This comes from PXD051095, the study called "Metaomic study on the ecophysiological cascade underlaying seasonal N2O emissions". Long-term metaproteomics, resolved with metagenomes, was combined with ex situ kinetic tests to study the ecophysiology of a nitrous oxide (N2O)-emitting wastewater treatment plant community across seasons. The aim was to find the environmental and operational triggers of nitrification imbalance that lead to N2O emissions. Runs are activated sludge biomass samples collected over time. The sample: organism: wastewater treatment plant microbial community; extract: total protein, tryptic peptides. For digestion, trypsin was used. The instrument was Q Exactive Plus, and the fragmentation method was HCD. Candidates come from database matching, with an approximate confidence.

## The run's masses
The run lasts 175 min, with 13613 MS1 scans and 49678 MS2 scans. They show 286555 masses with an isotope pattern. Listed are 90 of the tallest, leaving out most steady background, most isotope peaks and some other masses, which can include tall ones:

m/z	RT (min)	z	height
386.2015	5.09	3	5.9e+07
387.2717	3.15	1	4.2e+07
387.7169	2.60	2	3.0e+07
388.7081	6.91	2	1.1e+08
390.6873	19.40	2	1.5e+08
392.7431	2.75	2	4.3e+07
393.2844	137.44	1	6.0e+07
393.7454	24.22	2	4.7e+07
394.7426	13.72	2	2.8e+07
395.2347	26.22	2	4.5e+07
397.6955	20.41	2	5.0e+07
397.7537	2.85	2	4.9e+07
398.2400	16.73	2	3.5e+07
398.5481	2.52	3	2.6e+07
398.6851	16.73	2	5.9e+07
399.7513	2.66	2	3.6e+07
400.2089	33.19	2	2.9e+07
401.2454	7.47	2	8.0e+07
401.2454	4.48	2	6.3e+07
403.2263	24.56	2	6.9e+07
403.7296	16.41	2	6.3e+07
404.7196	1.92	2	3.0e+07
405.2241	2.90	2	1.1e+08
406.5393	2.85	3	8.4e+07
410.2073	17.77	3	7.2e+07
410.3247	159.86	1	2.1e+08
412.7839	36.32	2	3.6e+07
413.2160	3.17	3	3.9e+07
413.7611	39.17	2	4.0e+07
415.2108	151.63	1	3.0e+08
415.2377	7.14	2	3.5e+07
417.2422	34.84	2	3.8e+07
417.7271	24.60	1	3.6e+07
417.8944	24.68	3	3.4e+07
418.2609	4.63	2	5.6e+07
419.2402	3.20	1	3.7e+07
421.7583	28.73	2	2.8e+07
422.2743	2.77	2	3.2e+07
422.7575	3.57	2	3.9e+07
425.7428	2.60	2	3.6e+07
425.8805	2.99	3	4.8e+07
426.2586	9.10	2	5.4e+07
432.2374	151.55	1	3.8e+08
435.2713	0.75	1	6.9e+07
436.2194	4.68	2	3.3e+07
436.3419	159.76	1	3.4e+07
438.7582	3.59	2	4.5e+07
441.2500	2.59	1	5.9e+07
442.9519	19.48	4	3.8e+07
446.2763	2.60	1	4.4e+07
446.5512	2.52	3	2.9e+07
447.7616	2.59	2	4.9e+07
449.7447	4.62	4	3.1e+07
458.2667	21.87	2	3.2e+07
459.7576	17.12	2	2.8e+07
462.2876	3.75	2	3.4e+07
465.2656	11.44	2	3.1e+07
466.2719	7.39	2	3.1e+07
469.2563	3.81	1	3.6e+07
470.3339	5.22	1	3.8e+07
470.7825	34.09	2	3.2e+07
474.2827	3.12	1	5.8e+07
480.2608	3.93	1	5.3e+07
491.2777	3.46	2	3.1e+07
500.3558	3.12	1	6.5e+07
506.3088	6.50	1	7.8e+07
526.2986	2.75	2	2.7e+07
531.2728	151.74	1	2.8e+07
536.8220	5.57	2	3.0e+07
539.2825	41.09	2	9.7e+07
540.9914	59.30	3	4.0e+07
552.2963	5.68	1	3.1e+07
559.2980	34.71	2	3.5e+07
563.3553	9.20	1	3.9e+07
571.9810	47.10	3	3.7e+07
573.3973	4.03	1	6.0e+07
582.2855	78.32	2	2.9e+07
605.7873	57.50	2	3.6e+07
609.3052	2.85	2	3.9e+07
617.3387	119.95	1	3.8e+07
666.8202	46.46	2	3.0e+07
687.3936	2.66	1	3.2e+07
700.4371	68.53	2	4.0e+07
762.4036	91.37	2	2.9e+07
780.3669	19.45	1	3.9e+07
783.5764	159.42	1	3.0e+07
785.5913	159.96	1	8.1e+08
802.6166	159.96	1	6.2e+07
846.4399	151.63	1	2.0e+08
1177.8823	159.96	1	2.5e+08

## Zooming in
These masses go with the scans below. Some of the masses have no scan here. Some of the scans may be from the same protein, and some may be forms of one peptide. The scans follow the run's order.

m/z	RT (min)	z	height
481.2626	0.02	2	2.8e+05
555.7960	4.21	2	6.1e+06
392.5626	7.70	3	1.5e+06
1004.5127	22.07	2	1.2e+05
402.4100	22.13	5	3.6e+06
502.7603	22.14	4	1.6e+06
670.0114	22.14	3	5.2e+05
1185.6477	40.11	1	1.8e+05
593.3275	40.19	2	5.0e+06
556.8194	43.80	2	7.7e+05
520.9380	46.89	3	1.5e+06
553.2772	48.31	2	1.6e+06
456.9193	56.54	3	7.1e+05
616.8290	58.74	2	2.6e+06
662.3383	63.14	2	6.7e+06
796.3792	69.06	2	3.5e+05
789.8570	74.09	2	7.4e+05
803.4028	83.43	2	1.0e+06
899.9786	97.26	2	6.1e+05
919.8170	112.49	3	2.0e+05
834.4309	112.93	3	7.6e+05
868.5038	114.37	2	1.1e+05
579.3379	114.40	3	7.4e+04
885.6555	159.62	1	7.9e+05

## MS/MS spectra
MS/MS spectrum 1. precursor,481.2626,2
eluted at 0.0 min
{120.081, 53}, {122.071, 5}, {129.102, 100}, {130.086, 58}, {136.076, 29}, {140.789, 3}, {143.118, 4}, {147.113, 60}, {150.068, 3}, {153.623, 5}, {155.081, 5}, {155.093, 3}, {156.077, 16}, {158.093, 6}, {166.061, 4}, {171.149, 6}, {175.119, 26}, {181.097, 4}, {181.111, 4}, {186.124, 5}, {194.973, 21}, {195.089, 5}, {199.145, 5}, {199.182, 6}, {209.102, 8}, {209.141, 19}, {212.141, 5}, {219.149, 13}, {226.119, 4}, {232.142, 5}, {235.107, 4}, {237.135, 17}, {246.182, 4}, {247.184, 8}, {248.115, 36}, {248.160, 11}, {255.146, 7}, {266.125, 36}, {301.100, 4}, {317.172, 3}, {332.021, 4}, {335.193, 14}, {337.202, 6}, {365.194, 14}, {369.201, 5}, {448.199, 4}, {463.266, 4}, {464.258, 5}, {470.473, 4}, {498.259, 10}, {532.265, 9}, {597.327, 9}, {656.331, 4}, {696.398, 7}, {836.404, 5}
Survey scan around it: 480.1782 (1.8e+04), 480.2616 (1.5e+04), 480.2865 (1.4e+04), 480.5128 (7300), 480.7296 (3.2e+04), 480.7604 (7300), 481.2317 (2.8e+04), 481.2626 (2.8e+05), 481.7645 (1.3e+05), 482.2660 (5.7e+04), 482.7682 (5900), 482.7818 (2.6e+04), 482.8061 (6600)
Annotated peaks:
* 147.11 = y1
* 248.16 = y2
* 335.19 = y3
* 498.26 = y4
* 597.33 = y5
* 696.40 = y6
* 266.13 = b3
* 365.19 = b4
* 464.26 = b5
* 129.10 = y1-H2O
* 130.09 = y1-NH3
* 248.12 = b3-H2O
* 337.20 = a4
* 136.08 = Y immonium
Peptide call: GAHVVYSTK (0.90)
Protein: Flagellar motor protein MotB (E4Q23_15855, A0ABX1U095, Candidatus Accumulibacter)

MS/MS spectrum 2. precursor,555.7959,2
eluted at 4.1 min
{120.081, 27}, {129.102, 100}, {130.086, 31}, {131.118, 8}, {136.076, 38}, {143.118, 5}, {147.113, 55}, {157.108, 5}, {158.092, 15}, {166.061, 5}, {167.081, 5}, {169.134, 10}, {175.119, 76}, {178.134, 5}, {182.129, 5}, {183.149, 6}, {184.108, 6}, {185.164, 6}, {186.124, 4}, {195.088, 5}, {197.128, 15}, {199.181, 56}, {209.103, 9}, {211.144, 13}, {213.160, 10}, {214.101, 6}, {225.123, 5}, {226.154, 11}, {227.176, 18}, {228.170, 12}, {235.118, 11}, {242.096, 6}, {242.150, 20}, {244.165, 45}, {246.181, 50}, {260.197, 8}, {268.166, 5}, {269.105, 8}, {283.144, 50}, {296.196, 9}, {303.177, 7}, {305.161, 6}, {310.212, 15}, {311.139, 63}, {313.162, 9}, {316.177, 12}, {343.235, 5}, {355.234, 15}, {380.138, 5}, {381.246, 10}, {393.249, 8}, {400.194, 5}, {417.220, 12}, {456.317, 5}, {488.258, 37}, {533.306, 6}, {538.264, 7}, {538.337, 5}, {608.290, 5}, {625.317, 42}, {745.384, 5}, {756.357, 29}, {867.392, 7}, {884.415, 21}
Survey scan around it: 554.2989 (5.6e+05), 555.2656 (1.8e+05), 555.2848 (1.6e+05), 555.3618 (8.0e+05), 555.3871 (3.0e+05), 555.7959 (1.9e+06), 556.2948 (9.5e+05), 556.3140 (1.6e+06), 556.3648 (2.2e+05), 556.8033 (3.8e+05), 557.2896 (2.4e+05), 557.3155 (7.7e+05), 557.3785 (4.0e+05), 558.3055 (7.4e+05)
Annotated peaks:
* 175.12 = y1
* 303.18 = y2
* 417.22 = y3
* 488.26 = y4
* 625.32 = y5
* 313.16 = y5++
* 756.36 = y6
* 884.42 = y7
* 227.18 = b2
* 355.23 = b3
* 157.11 = y1-H2O
* 158.09 = y1-NH3
* 400.19 = y3-NH3
* 608.29 = y5-NH3
* 867.39 = y7-NH3
* 199.18 = a2
Peptide call: LLQMHANQR (0.50); else ILQMHANQR (0.50)
The I/L forms fit the peaks equally well.
Protein: Elongation factor G (fusA, A0A1H5UNX2, Nitrosomonas ureae)

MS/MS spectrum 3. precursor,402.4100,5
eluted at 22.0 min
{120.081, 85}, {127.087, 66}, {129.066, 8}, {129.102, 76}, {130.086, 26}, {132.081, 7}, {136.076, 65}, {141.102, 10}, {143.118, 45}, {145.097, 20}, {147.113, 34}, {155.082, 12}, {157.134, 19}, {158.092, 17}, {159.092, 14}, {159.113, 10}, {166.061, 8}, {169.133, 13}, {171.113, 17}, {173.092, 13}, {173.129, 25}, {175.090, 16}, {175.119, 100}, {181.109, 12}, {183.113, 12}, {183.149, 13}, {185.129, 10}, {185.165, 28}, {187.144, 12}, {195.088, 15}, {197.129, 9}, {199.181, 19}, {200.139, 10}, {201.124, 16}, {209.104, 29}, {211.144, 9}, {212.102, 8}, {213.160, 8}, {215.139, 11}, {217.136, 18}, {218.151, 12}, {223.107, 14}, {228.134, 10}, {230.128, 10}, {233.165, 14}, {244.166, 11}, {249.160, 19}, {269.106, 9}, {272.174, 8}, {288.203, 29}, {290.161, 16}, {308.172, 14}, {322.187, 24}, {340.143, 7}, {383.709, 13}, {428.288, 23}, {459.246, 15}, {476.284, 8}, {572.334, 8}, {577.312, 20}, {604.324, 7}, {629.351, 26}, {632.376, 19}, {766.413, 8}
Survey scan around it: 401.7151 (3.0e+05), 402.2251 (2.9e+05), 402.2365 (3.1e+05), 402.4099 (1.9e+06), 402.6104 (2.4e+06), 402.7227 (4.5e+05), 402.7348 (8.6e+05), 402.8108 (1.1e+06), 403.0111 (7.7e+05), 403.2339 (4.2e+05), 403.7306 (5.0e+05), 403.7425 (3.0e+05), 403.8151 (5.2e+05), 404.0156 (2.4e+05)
Annotated peaks:
* 175.12 = y1
* 322.19 = y2
* 459.25 = y3
* 230.13 = y3++
* 572.33 = y4
* 629.35 = y5
* 766.41 = y6
* 383.71 = y6++
* 340.14 = b3
* 158.09 = y1-NH3
* 175.09 = a2
* 308.17 = int(HAV)
* 120.08 = F immonium
Peptide call: AMHAVLDRNPHHGIHFR (0.90)
Protein: Ribulose bisphosphate carboxylase large chain (cbbL, A0A285BXG8, Nitrosomonas ureae)

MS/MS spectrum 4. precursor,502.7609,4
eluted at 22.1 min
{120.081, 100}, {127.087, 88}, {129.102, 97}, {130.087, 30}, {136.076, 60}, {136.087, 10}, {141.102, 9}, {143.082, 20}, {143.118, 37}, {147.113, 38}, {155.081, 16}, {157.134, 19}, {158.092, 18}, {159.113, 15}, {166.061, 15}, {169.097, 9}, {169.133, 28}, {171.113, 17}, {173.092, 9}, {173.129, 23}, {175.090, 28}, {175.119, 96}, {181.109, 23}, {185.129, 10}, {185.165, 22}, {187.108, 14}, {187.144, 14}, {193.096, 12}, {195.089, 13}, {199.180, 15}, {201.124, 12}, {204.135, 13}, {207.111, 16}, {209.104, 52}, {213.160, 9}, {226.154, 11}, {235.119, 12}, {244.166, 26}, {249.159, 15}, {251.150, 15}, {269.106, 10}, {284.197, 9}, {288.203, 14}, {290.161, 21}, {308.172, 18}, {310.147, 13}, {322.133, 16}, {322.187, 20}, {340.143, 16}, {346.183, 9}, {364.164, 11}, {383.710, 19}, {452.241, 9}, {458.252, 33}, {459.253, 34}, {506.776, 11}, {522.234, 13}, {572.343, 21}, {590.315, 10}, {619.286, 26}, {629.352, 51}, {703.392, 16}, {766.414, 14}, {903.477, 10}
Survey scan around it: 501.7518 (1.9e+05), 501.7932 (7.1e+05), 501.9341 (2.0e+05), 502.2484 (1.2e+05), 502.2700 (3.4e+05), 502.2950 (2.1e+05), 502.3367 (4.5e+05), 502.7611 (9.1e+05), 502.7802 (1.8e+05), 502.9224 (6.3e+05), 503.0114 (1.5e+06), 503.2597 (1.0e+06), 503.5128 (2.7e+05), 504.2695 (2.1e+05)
The same neutral mass as scan 3, at another charge and at about the same time. Shared peaks include scan 3's b3, y1, y2, y3, y5, y6 and y6++.
Annotated peaks:
* 175.12 = y1
* 322.19 = y2
* 459.25 = y3
* 629.35 = y5
* 766.41 = y6
* 383.71 = y6++
* 903.48 = y7
* 452.24 = y7++
* 340.14 = b3
* 158.09 = y1-NH3
* 322.13 = b3-H2O
* 175.09 = a2
* 284.20 = int(AVL)
* 308.17 = int(HAV)
* 120.08 = F immonium
Peptide call: AMHAVLDRNPHHGIHFR (0.90)
Protein: Ribulose bisphosphate carboxylase large chain (cbbL, A0A285BXG8, Nitrosomonas ureae)

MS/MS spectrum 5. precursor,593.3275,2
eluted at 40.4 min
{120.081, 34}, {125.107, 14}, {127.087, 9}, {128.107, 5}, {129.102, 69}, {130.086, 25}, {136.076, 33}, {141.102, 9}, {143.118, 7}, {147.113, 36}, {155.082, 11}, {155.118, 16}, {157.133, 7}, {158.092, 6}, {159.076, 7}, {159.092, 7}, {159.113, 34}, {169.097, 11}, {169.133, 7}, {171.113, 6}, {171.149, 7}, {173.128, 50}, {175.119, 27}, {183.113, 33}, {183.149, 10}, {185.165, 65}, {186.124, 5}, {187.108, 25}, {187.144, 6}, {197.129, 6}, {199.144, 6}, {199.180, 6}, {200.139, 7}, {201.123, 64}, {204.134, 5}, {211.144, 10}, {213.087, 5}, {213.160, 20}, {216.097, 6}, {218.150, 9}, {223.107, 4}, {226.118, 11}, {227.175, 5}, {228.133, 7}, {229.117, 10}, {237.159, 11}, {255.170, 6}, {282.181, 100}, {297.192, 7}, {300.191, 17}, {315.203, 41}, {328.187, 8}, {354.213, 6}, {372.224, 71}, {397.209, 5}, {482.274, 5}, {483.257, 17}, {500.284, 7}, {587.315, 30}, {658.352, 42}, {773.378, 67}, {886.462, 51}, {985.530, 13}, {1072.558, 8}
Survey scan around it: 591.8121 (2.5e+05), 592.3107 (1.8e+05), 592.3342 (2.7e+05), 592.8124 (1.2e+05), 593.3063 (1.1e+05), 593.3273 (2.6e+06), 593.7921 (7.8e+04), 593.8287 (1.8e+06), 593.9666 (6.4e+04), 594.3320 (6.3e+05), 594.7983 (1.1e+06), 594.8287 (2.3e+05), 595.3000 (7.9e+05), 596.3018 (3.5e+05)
Annotated peaks:
* 147.11 = y1
* 218.15 = y2
* 315.20 = y3
* 372.22 = y4
* 500.28 = y5
* 587.32 = y6
* 658.35 = y7
* 773.38 = y8
* 886.46 = y9
* 985.53 = y10
* 1072.56 = y11
* 201.12 = b2
* 300.19 = b3
* 129.10 = y1-H2O
* 130.09 = y1-NH3
* 200.14 = y2-H2O
* 297.19 = y3-H2O
* 354.21 = y4-H2O
* 483.26 = y5-NH3
* 183.11 = b2-H2O
* 282.18 = b3-H2O
* 173.13 = a2
* 127.09 = int(GP-CO)
* 141.10 = int(PA-CO)
* 155.08 = int(GP)
* 159.08 = int(AS)
* 159.11 = int(SV-CO)
* 169.10 = int(PA)
* 185.17 = int(VL-CO)
* 187.11 = int(SV)
* 213.16 = int(VL)
* 216.10 = int(SQ)
* 226.12 = int(GPA)
* 229.12 = int(LD)
* 328.19 = int(VLD)
Peptide call: LSVLDASQGPAK (0.99)
Protein: SLH domain-containing protein (BN381_720001, R4Z7G1, Candidatus Neomicrothrix)

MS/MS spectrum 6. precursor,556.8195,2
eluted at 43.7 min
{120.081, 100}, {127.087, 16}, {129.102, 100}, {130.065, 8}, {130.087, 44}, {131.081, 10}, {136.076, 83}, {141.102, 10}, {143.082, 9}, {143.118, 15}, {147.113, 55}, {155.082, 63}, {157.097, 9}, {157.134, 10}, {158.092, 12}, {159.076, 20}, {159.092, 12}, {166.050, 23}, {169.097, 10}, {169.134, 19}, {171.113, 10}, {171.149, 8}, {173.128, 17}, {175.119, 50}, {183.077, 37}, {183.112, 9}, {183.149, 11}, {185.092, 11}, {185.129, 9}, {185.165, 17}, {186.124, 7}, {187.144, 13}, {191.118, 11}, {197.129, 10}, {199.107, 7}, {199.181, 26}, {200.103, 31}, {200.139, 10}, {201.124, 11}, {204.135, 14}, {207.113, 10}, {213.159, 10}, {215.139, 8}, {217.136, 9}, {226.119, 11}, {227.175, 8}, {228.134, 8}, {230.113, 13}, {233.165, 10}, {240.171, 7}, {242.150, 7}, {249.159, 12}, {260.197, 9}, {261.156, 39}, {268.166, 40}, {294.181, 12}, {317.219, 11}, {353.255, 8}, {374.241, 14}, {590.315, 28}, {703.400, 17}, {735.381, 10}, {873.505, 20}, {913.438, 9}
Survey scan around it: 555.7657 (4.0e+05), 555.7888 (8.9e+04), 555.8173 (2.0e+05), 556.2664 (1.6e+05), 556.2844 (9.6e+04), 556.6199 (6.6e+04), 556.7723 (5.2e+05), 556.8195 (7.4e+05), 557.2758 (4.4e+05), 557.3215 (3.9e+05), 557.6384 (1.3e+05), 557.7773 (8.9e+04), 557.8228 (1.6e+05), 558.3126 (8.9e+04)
Annotated peaks:
* 147.11 = y1
* 260.20 = y2
* 317.22 = y3
* 590.32 = y6
* 703.40 = y7
* 873.51 = y9
* 143.08 = b2
* 129.10 = y1-H2O
* 130.09 = y1-NH3
Peptide call: AAPGLLGSEGIK (0.99)
Protein: Glutathione peroxidase (E4Q23_07470, A0ABX1TWG9, Candidatus Accumulibacter)

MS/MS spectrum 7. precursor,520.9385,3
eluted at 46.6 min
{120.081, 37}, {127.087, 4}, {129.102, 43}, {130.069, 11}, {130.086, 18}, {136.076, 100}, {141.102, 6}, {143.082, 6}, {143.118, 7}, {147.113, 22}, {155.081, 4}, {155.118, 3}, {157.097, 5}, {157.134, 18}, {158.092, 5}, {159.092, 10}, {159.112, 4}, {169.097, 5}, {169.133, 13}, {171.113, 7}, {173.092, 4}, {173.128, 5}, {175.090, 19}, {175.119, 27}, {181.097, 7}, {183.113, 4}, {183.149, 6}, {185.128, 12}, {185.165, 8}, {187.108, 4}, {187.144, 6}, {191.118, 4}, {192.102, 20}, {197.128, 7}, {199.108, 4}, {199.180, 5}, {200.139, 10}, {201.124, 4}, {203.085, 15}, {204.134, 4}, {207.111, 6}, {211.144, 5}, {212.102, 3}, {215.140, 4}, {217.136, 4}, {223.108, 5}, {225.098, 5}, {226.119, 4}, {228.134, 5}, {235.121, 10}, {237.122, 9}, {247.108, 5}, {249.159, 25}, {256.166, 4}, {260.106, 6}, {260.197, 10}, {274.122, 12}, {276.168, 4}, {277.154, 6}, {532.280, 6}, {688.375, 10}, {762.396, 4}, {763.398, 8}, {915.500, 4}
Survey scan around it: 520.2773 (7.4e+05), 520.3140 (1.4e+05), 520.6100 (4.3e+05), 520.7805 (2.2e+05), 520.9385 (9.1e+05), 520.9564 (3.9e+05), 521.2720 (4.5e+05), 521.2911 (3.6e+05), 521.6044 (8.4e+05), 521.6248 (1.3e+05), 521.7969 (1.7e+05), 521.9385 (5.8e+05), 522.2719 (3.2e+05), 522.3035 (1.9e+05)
Annotated peaks:
* 175.12 = y1
* 532.28 = y5
* 688.38 = y7
* 915.50 = y9
* 203.09 = b2
* 274.12 = b3
* 158.09 = y1-NH3
* 175.09 = a2
Peptide call: MAAIMQNLGVGKGDR (0.90)
Protein: Propionate--CoA ligase (E4Q23_07185, A0ABX1TY09, Candidatus Accumulibacter)

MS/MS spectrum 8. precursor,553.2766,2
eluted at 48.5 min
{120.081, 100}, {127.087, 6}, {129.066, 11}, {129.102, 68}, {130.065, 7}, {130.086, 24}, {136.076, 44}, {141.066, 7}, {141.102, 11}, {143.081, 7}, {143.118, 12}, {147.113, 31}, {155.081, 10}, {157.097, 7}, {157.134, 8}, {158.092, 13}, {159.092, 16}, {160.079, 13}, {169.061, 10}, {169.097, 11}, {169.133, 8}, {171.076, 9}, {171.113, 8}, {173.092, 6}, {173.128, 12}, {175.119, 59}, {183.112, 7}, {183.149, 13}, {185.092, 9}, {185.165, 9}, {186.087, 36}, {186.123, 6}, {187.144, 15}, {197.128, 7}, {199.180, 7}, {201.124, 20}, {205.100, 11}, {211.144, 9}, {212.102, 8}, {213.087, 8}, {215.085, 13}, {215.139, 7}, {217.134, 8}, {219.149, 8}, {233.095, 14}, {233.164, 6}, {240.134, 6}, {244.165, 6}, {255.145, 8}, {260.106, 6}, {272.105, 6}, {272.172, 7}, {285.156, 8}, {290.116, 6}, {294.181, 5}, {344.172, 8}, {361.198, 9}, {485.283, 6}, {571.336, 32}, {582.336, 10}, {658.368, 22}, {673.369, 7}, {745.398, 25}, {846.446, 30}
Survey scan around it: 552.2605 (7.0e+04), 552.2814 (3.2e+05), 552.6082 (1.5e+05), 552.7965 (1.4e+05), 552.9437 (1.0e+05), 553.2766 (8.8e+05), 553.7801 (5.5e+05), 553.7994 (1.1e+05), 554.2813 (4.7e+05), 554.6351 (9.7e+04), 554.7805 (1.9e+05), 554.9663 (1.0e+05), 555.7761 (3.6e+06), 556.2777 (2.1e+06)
Annotated peaks:
* 175.12 = y1
* 361.20 = y2
* 571.34 = y4
* 658.37 = y5
* 745.40 = y6
* 846.45 = y7
* 129.07 = b2
* 260.11 = b3
* 158.09 = y1-NH3
* 344.17 = y2-NH3
* 272.11 = int(GMT-H2O)
* 290.12 = int(GMT)
* 159.09 = W immonium
Peptide call: AGMTSSPIWR (0.99)
Protein: Large ribosomal subunit protein uL4 (rplD, A0A1H9DMM4, Nitrosomonas ureae)

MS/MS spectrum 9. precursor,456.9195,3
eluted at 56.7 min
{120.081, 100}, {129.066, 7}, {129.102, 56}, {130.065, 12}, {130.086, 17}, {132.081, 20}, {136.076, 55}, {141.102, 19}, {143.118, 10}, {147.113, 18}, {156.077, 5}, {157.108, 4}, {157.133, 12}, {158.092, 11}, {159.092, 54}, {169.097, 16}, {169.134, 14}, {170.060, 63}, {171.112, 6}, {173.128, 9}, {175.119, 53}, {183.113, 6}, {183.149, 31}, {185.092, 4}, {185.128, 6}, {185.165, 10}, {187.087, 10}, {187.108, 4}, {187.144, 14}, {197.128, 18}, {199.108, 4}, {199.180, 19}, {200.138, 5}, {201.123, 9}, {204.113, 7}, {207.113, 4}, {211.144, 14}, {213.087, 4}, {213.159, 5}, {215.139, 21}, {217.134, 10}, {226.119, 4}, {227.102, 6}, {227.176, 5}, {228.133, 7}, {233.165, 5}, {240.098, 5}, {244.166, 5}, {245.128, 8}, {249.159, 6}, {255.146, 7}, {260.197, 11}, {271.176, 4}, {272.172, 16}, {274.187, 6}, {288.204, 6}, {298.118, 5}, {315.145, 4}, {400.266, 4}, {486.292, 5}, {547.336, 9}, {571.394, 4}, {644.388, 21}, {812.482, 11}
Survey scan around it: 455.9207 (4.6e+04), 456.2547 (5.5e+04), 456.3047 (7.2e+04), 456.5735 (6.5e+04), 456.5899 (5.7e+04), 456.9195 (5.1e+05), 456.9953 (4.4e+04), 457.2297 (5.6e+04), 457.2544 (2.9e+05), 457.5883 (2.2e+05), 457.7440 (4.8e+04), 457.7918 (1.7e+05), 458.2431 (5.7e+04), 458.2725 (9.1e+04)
Annotated peaks:
* 175.12 = y1
* 272.17 = y2
* 400.27 = y3
* 547.34 = y4
* 644.39 = y5
* 812.48 = y7
* 315.15 = b2
* 157.11 = y1-H2O
* 158.09 = y1-NH3
* 255.15 = y2-NH3
* 298.12 = b2-NH3
* 120.08 = F immonium
* 159.09 = W immonium
Peptide call: WQEIPAPFKPR (0.99)
Protein: Putative Cytochrome c (Modular protein) (NIDE3293, D8PI95, Nitrospira defluvii)

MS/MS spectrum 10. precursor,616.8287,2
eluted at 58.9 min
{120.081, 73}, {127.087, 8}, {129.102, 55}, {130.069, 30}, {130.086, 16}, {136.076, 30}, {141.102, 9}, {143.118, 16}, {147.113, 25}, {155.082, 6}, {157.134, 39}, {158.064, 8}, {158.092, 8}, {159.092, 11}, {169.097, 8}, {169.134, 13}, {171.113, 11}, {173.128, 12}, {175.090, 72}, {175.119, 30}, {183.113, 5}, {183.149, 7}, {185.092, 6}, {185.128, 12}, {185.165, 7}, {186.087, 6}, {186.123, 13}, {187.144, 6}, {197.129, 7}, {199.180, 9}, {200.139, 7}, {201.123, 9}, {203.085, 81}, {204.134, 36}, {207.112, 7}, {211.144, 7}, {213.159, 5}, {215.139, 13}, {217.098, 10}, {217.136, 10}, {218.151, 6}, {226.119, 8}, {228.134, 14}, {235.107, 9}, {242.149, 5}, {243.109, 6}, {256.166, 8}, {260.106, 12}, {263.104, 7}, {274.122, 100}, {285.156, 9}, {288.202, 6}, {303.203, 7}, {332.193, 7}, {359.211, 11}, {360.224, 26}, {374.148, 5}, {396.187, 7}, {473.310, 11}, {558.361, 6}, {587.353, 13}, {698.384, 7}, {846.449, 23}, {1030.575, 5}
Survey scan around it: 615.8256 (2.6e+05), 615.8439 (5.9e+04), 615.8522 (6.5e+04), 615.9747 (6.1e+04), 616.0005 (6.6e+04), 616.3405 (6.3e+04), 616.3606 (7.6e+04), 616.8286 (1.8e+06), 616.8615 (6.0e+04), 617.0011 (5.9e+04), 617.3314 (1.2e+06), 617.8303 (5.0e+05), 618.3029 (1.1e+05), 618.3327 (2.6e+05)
Against scan 7, the neutral mass is about 328.15 Da lighter. The peaks in common include that scan's b2 and b3. Moved by the same mass: that scan's y5 to 204.13 (y2 here), y7 to 360.22 (y4 here), y9 to 587.35 (y6 here).
Annotated peaks:
* 147.11 = y1
* 204.13 = y2
* 303.20 = y3
* 360.22 = y4
* 473.31 = y5
* 587.35 = y6
* 846.45 = y8
* 1030.58 = y10
* 203.09 = b2
* 274.12 = b3
* 129.10 = y1-H2O
* 130.09 = y1-NH3
* 186.12 = y2-H2O
* 698.38 = y7-NH3
* 175.09 = a2
* 256.17 = int(AAI)
* 285.16 = int(NLG)
* 374.15 = int(MQN)
Peptide call: MAAIMQNLGVGK (0.99)
Protein: Propionate--CoA ligase (E4Q23_07185, A0ABX1TY09, Candidatus Accumulibacter)

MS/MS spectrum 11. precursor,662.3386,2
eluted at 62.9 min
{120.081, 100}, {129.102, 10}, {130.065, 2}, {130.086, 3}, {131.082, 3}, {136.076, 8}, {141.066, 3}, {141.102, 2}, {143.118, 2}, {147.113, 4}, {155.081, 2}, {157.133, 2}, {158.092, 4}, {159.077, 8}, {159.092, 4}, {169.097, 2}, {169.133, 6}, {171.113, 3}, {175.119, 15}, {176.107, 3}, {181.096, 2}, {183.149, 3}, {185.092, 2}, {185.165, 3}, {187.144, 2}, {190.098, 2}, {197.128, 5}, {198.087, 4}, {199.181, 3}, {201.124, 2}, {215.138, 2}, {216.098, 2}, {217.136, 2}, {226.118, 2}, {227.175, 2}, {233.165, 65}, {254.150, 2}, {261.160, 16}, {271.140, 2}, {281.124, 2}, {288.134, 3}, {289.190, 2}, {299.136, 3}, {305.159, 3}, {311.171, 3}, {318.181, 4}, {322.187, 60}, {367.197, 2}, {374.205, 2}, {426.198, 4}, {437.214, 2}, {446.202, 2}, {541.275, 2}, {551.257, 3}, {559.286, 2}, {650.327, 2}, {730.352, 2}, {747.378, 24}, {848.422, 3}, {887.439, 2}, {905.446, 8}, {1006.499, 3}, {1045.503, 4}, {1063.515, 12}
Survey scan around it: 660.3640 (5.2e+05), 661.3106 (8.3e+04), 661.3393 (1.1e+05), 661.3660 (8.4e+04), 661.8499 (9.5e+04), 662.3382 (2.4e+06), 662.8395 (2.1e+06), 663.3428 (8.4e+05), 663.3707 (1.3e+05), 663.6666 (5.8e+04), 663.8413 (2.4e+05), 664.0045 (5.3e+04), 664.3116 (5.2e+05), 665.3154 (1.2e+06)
Annotated peaks:
* 175.12 = y1
* 322.19 = y2
* 437.21 = y3
* 551.26 = y4
* 650.33 = y5
* 747.38 = y6
* 848.42 = y7
* 905.45 = y8
* 1006.50 = y9
* 1063.52 = y10
* 261.16 = b2
* 318.18 = b3
* 158.09 = y1-NH3
* 305.16 = y2-NH3
* 730.35 = y6-NH3
* 887.44 = y8-H2O
* 1045.50 = y10-H2O
* 559.29 = b6-H2O
* 233.17 = a2
* 131.08 = int(GT-CO)
* 141.07 = int(GT-H2O)
* 143.12 = int(LG-CO)
* 159.08 = int(GT)
* 169.13 = int(PV-CO)
* 171.11 = int(LG)
* 197.13 = int(PV)
* 198.09 = int(GTG-H2O)
* 216.10 = int(GTG)
* 311.17 = int(PVN)
* 426.20 = int(PVND)
* 120.08 = F immonium
Peptide call: FLGTGTPVNDFR (0.99)
Protein: SLH domain-containing protein (BN381_720001, R4Z7G1, Candidatus Neomicrothrix)

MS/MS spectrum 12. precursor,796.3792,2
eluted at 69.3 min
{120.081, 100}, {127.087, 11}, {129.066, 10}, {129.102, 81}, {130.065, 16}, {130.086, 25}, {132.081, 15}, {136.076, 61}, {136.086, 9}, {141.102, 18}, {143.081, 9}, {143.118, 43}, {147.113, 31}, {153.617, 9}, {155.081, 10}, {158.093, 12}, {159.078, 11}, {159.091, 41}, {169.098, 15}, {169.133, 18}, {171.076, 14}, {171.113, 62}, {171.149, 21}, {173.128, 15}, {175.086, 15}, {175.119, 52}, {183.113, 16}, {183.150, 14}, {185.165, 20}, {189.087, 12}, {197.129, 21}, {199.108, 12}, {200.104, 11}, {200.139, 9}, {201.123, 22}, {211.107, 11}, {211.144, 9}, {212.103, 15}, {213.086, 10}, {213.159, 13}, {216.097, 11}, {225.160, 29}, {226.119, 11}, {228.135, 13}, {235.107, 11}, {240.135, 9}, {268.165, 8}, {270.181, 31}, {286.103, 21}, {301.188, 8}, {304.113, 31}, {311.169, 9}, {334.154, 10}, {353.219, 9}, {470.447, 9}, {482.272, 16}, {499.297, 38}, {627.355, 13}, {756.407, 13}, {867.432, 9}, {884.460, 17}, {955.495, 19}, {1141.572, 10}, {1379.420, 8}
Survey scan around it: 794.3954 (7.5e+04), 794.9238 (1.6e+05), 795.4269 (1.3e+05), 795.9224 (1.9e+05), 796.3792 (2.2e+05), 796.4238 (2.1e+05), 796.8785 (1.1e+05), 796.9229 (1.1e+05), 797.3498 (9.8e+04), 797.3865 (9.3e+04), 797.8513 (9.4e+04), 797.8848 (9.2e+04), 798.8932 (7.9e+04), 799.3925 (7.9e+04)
Annotated peaks:
* 175.12 = y1
* 499.30 = y4
* 627.36 = y5
* 756.41 = y6
* 884.46 = y7
* 955.50 = y8
* 1141.57 = y9
* 189.09 = b2
* 304.11 = b3
* 158.09 = y1-NH3
* 482.27 = y4-NH3
* 867.43 = y7-NH3
* 171.08 = b2-H2O
* 286.10 = b3-H2O
* 120.08 = F immonium
* 159.09 = W immonium
Peptide call: TSDFWAQEQPNLR (0.99)
Protein: Flagellar motor protein MotB (E4Q23_15855, A0ABX1U095, Candidatus Accumulibacter)

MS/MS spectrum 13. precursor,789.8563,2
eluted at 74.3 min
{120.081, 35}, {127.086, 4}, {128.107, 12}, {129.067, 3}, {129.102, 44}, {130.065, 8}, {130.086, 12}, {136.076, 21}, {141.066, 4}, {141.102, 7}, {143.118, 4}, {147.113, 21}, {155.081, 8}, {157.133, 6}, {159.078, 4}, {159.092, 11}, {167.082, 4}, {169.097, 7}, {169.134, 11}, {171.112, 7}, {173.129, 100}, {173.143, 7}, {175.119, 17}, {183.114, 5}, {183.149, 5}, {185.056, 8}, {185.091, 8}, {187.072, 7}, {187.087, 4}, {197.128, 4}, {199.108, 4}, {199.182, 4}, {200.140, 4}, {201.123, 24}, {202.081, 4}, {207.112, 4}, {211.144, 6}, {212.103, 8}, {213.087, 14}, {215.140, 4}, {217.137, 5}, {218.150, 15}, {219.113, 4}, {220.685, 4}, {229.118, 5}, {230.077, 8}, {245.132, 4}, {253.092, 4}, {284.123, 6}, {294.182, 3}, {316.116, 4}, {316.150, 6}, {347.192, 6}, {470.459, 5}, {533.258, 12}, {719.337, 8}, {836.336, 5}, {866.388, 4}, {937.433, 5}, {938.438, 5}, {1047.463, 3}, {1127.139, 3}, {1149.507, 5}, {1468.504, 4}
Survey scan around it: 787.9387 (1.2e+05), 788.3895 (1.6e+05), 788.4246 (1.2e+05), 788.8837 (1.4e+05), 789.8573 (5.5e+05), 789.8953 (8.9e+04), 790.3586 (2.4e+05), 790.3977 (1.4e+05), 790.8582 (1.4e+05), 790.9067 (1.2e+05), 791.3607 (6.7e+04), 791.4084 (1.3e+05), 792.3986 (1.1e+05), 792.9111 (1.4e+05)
Annotated peaks:
* 147.11 = y1
* 218.15 = y2
* 347.19 = y3
* 533.26 = y5
* 719.34 = y6
* 937.43 = y8
* 1149.51 = y10
* 201.12 = b2
* 316.15 = b3
* 129.10 = y1-H2O
* 130.09 = y1-NH3
* 200.14 = y2-H2O
* 183.11 = b2-H2O
* 173.13 = a2
* 185.09 = int(PD-CO)
* 187.07 = int(DA)
* 202.08 = int(DN-CO)
* 212.10 = int(NP)
* 213.09 = int(PD)
* 219.11 = int(AF)
* 229.12 = int(ID)
* 230.08 = int(DN)
* 284.12 = int(PDA)
* 316.12 = int(GEE)
* 120.08 = F immonium
* 159.09 = W immonium
* 938.44 = y8 isotope
Peptide call: SIDNPDAFWGEEAK (0.99)
Protein: Propionate--CoA ligase (E4Q23_07185, A0ABX1TY09, Candidatus Accumulibacter)

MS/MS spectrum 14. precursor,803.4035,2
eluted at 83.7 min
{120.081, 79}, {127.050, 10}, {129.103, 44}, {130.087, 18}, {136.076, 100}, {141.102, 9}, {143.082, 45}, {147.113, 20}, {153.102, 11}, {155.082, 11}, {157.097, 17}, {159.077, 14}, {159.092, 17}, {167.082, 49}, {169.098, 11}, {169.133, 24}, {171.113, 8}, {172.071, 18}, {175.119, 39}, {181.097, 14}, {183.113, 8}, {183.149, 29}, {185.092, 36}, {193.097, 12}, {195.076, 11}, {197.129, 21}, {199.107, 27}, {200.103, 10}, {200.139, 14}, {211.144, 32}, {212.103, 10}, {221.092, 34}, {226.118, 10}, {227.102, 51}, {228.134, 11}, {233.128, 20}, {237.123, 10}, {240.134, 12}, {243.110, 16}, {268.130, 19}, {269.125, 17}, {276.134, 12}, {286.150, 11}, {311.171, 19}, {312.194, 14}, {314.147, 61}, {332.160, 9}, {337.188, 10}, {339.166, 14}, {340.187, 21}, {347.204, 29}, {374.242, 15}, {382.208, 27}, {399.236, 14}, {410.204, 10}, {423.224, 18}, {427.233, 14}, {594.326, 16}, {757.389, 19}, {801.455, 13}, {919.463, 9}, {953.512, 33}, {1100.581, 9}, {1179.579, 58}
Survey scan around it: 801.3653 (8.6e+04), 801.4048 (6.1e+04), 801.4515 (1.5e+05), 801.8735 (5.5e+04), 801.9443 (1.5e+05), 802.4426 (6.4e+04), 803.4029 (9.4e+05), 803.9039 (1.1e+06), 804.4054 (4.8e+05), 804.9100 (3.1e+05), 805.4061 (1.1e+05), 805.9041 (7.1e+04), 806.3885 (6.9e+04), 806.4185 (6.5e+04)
Annotated peaks:
* 147.11 = y1
* 374.24 = y3
* 594.33 = y5
* 757.39 = y6
* 953.51 = y8
* 1100.58 = y9
* 221.09 = b2
* 129.10 = y1-H2O
* 130.09 = y1-NH3
* 193.10 = a2
* 332.16 = int(PSF)
* 120.08 = F immonium
* 136.08 = Y immonium
Peptide call: YGTPSFPVYGYNLK (0.99)
Protein: Propionate--CoA ligase (E4Q23_07185, A0ABX1TY09, Candidatus Accumulibacter)

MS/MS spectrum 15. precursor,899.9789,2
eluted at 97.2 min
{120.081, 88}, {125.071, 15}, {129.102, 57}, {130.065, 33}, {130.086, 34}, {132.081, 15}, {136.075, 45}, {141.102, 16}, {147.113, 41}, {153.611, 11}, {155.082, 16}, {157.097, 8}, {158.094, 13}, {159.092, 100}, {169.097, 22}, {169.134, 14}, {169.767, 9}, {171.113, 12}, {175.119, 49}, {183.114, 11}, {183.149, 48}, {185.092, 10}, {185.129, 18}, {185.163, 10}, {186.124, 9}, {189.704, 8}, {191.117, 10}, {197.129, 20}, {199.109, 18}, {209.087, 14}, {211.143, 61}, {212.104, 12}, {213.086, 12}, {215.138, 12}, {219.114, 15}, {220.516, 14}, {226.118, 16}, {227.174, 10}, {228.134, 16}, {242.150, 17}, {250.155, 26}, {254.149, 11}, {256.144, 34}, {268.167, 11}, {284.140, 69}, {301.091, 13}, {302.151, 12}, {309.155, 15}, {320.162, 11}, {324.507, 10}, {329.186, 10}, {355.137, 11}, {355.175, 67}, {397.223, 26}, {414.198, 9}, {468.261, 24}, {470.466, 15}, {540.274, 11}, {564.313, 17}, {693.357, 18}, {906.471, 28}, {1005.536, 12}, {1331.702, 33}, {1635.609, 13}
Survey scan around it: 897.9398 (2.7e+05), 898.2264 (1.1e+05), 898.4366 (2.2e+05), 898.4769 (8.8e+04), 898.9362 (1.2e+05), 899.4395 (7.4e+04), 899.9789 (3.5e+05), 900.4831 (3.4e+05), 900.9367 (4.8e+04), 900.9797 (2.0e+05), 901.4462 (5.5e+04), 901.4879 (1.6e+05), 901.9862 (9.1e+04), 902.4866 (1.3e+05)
Annotated peaks:
* 147.11 = y1
* 564.31 = y5
* 693.36 = y6
* 906.47 = y8
* 1005.54 = y9
* 1331.70 = y12
* 211.14 = b2
* 397.22 = b3
* 468.26 = b4
* 129.10 = y1-H2O
* 130.09 = y1-NH3
* 183.15 = a2
* 355.18 = int(PWA)
* 540.27 = int(PTQVN)
* 120.08 = F immonium
* 159.09 = W immonium
Peptide call: LPWAPTQVNVENFGVK (0.99)
Protein: Putative Cytochrome c (Modular protein) (NIDE3293, D8PI95, Nitrospira defluvii)

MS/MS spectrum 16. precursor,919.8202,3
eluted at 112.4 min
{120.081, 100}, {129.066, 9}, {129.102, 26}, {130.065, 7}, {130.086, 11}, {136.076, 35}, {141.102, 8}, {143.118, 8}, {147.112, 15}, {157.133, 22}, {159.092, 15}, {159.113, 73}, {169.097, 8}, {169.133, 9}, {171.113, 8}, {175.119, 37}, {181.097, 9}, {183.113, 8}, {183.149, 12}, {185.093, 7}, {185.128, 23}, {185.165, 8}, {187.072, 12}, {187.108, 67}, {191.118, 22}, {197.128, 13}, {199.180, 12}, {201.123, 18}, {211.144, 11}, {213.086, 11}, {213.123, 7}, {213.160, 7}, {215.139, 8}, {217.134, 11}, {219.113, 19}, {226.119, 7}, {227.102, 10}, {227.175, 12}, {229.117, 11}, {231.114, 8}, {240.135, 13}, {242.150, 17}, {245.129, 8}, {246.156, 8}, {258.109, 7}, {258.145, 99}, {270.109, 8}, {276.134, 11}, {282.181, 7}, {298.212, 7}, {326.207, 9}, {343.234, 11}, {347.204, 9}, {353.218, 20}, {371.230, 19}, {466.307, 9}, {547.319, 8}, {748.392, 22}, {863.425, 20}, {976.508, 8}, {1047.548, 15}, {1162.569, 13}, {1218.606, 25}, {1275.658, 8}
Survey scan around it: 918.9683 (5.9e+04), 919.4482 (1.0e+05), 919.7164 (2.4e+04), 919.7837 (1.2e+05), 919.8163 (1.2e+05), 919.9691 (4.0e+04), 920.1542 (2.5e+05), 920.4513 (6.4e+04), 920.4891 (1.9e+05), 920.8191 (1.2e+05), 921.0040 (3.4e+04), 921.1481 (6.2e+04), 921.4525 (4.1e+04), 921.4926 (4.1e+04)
Annotated peaks:
* 175.12 = y1
* 246.16 = y2
* 347.20 = y3
* 547.32 = y5
* 748.39 = y7
* 863.43 = y8
* 976.51 = y9
* 1047.55 = y10
* 1162.57 = y11
* 1275.66 = y12
* 187.11 = b2
* 258.15 = b3
* 371.23 = b4
* 169.10 = b2-H2O
* 240.14 = b3-H2O
* 353.22 = b4-H2O
* 466.31 = b5-H2O
* 159.11 = a2
* 343.23 = a4
* 143.12 = int(VA-CO)
* 157.13 = int(AL-CO)
* 171.11 = int(VA)
* 183.11 = int(SL-H2O)
* 185.09 = int(PS)
* 185.13 = int(AL)
* 187.07 = int(DA)
* 197.13 = int(LT-H2O)
* 199.18 = int(LL-CO)
* 201.12 = int(SL)
* 215.14 = int(LT)
* 227.18 = int(LL)
* 229.12 = int(ID)
* 242.15 = int(LQ)
* 276.13 = int(QF)
* 298.21 = int(ALL)
* 120.08 = F immonium
Peptide call: SVALLQFTPSHGMLIDAIDNSSLTAR (0.90)
Protein: a variant or close relative of Flagellar motor protein MotB (E4Q23_15855, A0ABX1U095, Candidatus Accumulibacter)

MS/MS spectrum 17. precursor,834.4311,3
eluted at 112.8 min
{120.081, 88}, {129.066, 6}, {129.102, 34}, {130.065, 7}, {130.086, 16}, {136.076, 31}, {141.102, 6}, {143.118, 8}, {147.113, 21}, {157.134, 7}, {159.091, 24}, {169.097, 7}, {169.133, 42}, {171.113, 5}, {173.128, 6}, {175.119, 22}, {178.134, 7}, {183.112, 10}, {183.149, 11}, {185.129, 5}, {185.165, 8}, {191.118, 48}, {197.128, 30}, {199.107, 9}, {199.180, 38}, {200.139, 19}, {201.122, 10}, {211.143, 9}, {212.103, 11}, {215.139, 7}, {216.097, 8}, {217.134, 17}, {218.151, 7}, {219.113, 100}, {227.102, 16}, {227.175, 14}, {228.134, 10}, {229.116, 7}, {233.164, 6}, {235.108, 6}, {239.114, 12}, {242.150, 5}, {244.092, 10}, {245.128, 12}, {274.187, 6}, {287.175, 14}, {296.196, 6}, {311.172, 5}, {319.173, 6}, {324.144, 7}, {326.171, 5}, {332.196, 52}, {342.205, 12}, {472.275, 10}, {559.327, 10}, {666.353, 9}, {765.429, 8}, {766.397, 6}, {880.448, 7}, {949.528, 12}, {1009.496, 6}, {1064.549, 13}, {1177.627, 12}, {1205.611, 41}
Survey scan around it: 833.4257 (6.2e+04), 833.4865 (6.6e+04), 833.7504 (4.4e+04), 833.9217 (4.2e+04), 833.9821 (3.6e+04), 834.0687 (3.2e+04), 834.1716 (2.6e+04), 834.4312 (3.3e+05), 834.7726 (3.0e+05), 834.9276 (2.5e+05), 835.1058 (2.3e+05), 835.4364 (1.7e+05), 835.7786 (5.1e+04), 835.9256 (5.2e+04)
Annotated peaks:
* 147.11 = y1
* 218.15 = y2
* 183.11 = y3++
* 559.33 = y5
* 949.53 = y8
* 1064.55 = y9
* 1177.63 = y10
* 227.18 = b2
* 342.21 = b3
* 766.40 = b6
* 129.10 = y1-H2O
* 130.09 = y1-NH3
* 200.14 = y2-H2O
* 201.12 = y2-NH3
* 199.18 = a2
* 120.08 = F immonium
* 159.09 = W immonium
Peptide call: LIDWHTPFSQVLDFSRPPFAK (0.90)
Protein: Propionate--CoA ligase (E4Q23_07185, A0ABX1TY09, Candidatus Accumulibacter)

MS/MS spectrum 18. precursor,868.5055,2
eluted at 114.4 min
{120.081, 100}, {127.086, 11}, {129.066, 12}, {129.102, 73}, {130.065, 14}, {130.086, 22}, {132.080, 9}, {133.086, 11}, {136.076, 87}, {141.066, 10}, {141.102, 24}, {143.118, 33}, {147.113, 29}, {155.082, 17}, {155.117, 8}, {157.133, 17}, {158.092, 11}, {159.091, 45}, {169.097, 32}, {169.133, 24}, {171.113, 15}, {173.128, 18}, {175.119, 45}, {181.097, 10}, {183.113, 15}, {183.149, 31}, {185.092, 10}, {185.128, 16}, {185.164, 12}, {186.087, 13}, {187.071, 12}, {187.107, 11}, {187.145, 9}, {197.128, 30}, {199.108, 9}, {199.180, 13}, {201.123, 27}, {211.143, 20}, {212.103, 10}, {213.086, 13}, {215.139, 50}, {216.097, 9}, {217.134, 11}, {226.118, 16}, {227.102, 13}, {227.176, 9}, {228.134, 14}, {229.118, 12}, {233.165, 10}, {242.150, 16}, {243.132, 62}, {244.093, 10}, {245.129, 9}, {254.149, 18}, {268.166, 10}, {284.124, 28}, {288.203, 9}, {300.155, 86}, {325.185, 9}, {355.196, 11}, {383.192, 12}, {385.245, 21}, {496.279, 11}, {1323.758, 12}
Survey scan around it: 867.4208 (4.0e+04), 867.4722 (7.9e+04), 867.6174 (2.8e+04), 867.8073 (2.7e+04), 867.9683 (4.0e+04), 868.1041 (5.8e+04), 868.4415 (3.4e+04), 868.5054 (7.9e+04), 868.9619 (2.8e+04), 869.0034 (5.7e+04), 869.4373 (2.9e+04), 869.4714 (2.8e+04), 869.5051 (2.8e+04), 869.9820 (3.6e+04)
Annotated peaks:
* 147.11 = y1
* 1323.76 = y13
* 243.13 = b2
* 300.16 = b3
* 129.10 = y1-H2O
* 130.09 = y1-NH3
* 201.12 = y2-NH3
* 215.14 = a2
* 268.17 = int(GIP)
* 284.12 = int(PAD)
* 383.19 = int(PADV)
* 496.28 = int(PADVL)
Peptide call: IEGIPADVLIAALNQAK (0.90)
Protein: Polyribonucleotide nucleotidyltransferase (pnpA, R4YZK4, Candidatus Neomicrothrix)

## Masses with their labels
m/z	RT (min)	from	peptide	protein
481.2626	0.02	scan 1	GAHVVYSTK	Flagellar motor protein MotB (A0ABX1U095)
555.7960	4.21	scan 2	LLQMHANQR (I or L uncertain)	fusA
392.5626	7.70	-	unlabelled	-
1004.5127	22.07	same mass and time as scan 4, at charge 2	AMHAVLDRNPHHGIHFR	cbbL
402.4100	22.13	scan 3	AMHAVLDRNPHHGIHFR	cbbL
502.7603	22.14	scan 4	AMHAVLDRNPHHGIHFR	cbbL
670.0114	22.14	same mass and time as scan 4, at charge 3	AMHAVLDRNPHHGIHFR	cbbL
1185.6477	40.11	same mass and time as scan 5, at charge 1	LSVLDASQGPAK	SLH domain-containing protein (R4Z7G1)
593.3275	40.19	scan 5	LSVLDASQGPAK	SLH domain-containing protein (R4Z7G1)
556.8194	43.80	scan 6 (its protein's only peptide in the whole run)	AAPGLLGSEGIK	Glutathione peroxidase (A0ABX1TWG9) (rests on one peptide)
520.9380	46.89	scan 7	MAAIMQNLGVGKGDR	Propionate--CoA ligase (A0ABX1TY09)
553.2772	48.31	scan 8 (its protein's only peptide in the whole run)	AGMTSSPIWR	rplD (rests on one peptide)
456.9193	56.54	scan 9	WQEIPAPFKPR	Putative Cytochrome c (Modular protein) (D8PI95)
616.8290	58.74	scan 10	MAAIMQNLGVGK	Propionate--CoA ligase (A0ABX1TY09)
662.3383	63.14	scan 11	FLGTGTPVNDFR	SLH domain-containing protein (R4Z7G1)
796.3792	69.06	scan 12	TSDFWAQEQPNLR	Flagellar motor protein MotB (A0ABX1U095)
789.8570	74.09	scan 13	SIDNPDAFWGEEAK	Propionate--CoA ligase (A0ABX1TY09)
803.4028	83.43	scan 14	YGTPSFPVYGYNLK	Propionate--CoA ligase (A0ABX1TY09)
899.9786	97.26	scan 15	LPWAPTQVNVENFGVK	Putative Cytochrome c (Modular protein) (D8PI95)
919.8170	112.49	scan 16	SVALLQFTPSHGMLIDAIDNSSLTAR	a variant or close relative of Flagellar motor protein MotB (A0ABX1U095)
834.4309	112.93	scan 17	LIDWHTPFSQVLDFSRPPFAK	Propionate--CoA ligase (A0ABX1TY09)
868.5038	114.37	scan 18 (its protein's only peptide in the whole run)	IEGIPADVLIAALNQAK	pnpA (rests on one peptide)
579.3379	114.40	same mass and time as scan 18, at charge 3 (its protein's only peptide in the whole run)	IEGIPADVLIAALNQAK	pnpA (rests on one peptide)
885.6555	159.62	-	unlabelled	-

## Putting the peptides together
- Scans 1, 12 and 16: 3 peptides of Flagellar motor protein MotB (E4Q23_15855, A0ABX1U095, Candidatus Accumulibacter) or of its close relatives.
- Scans 5 and 11: 2 peptides of SLH domain-containing protein (BN381_720001, R4Z7G1, Candidatus Neomicrothrix). These scans cover residues 76-87 and 155-166 of its 430 residues.
- Scans 7, 10, 13, 14 and 17: 5 peptides of Propionate--CoA ligase (E4Q23_07185, A0ABX1TY09, Candidatus Accumulibacter). These scans cover residues 11-45, 97-111 and 411-424 of its 633 residues.
- Scans 9 and 15: 2 peptides of Putative Cytochrome c (Modular protein) (NIDE3293, D8PI95, Nitrospira defluvii). These scans cover residues 386-401 and 435-445 of its 594 residues.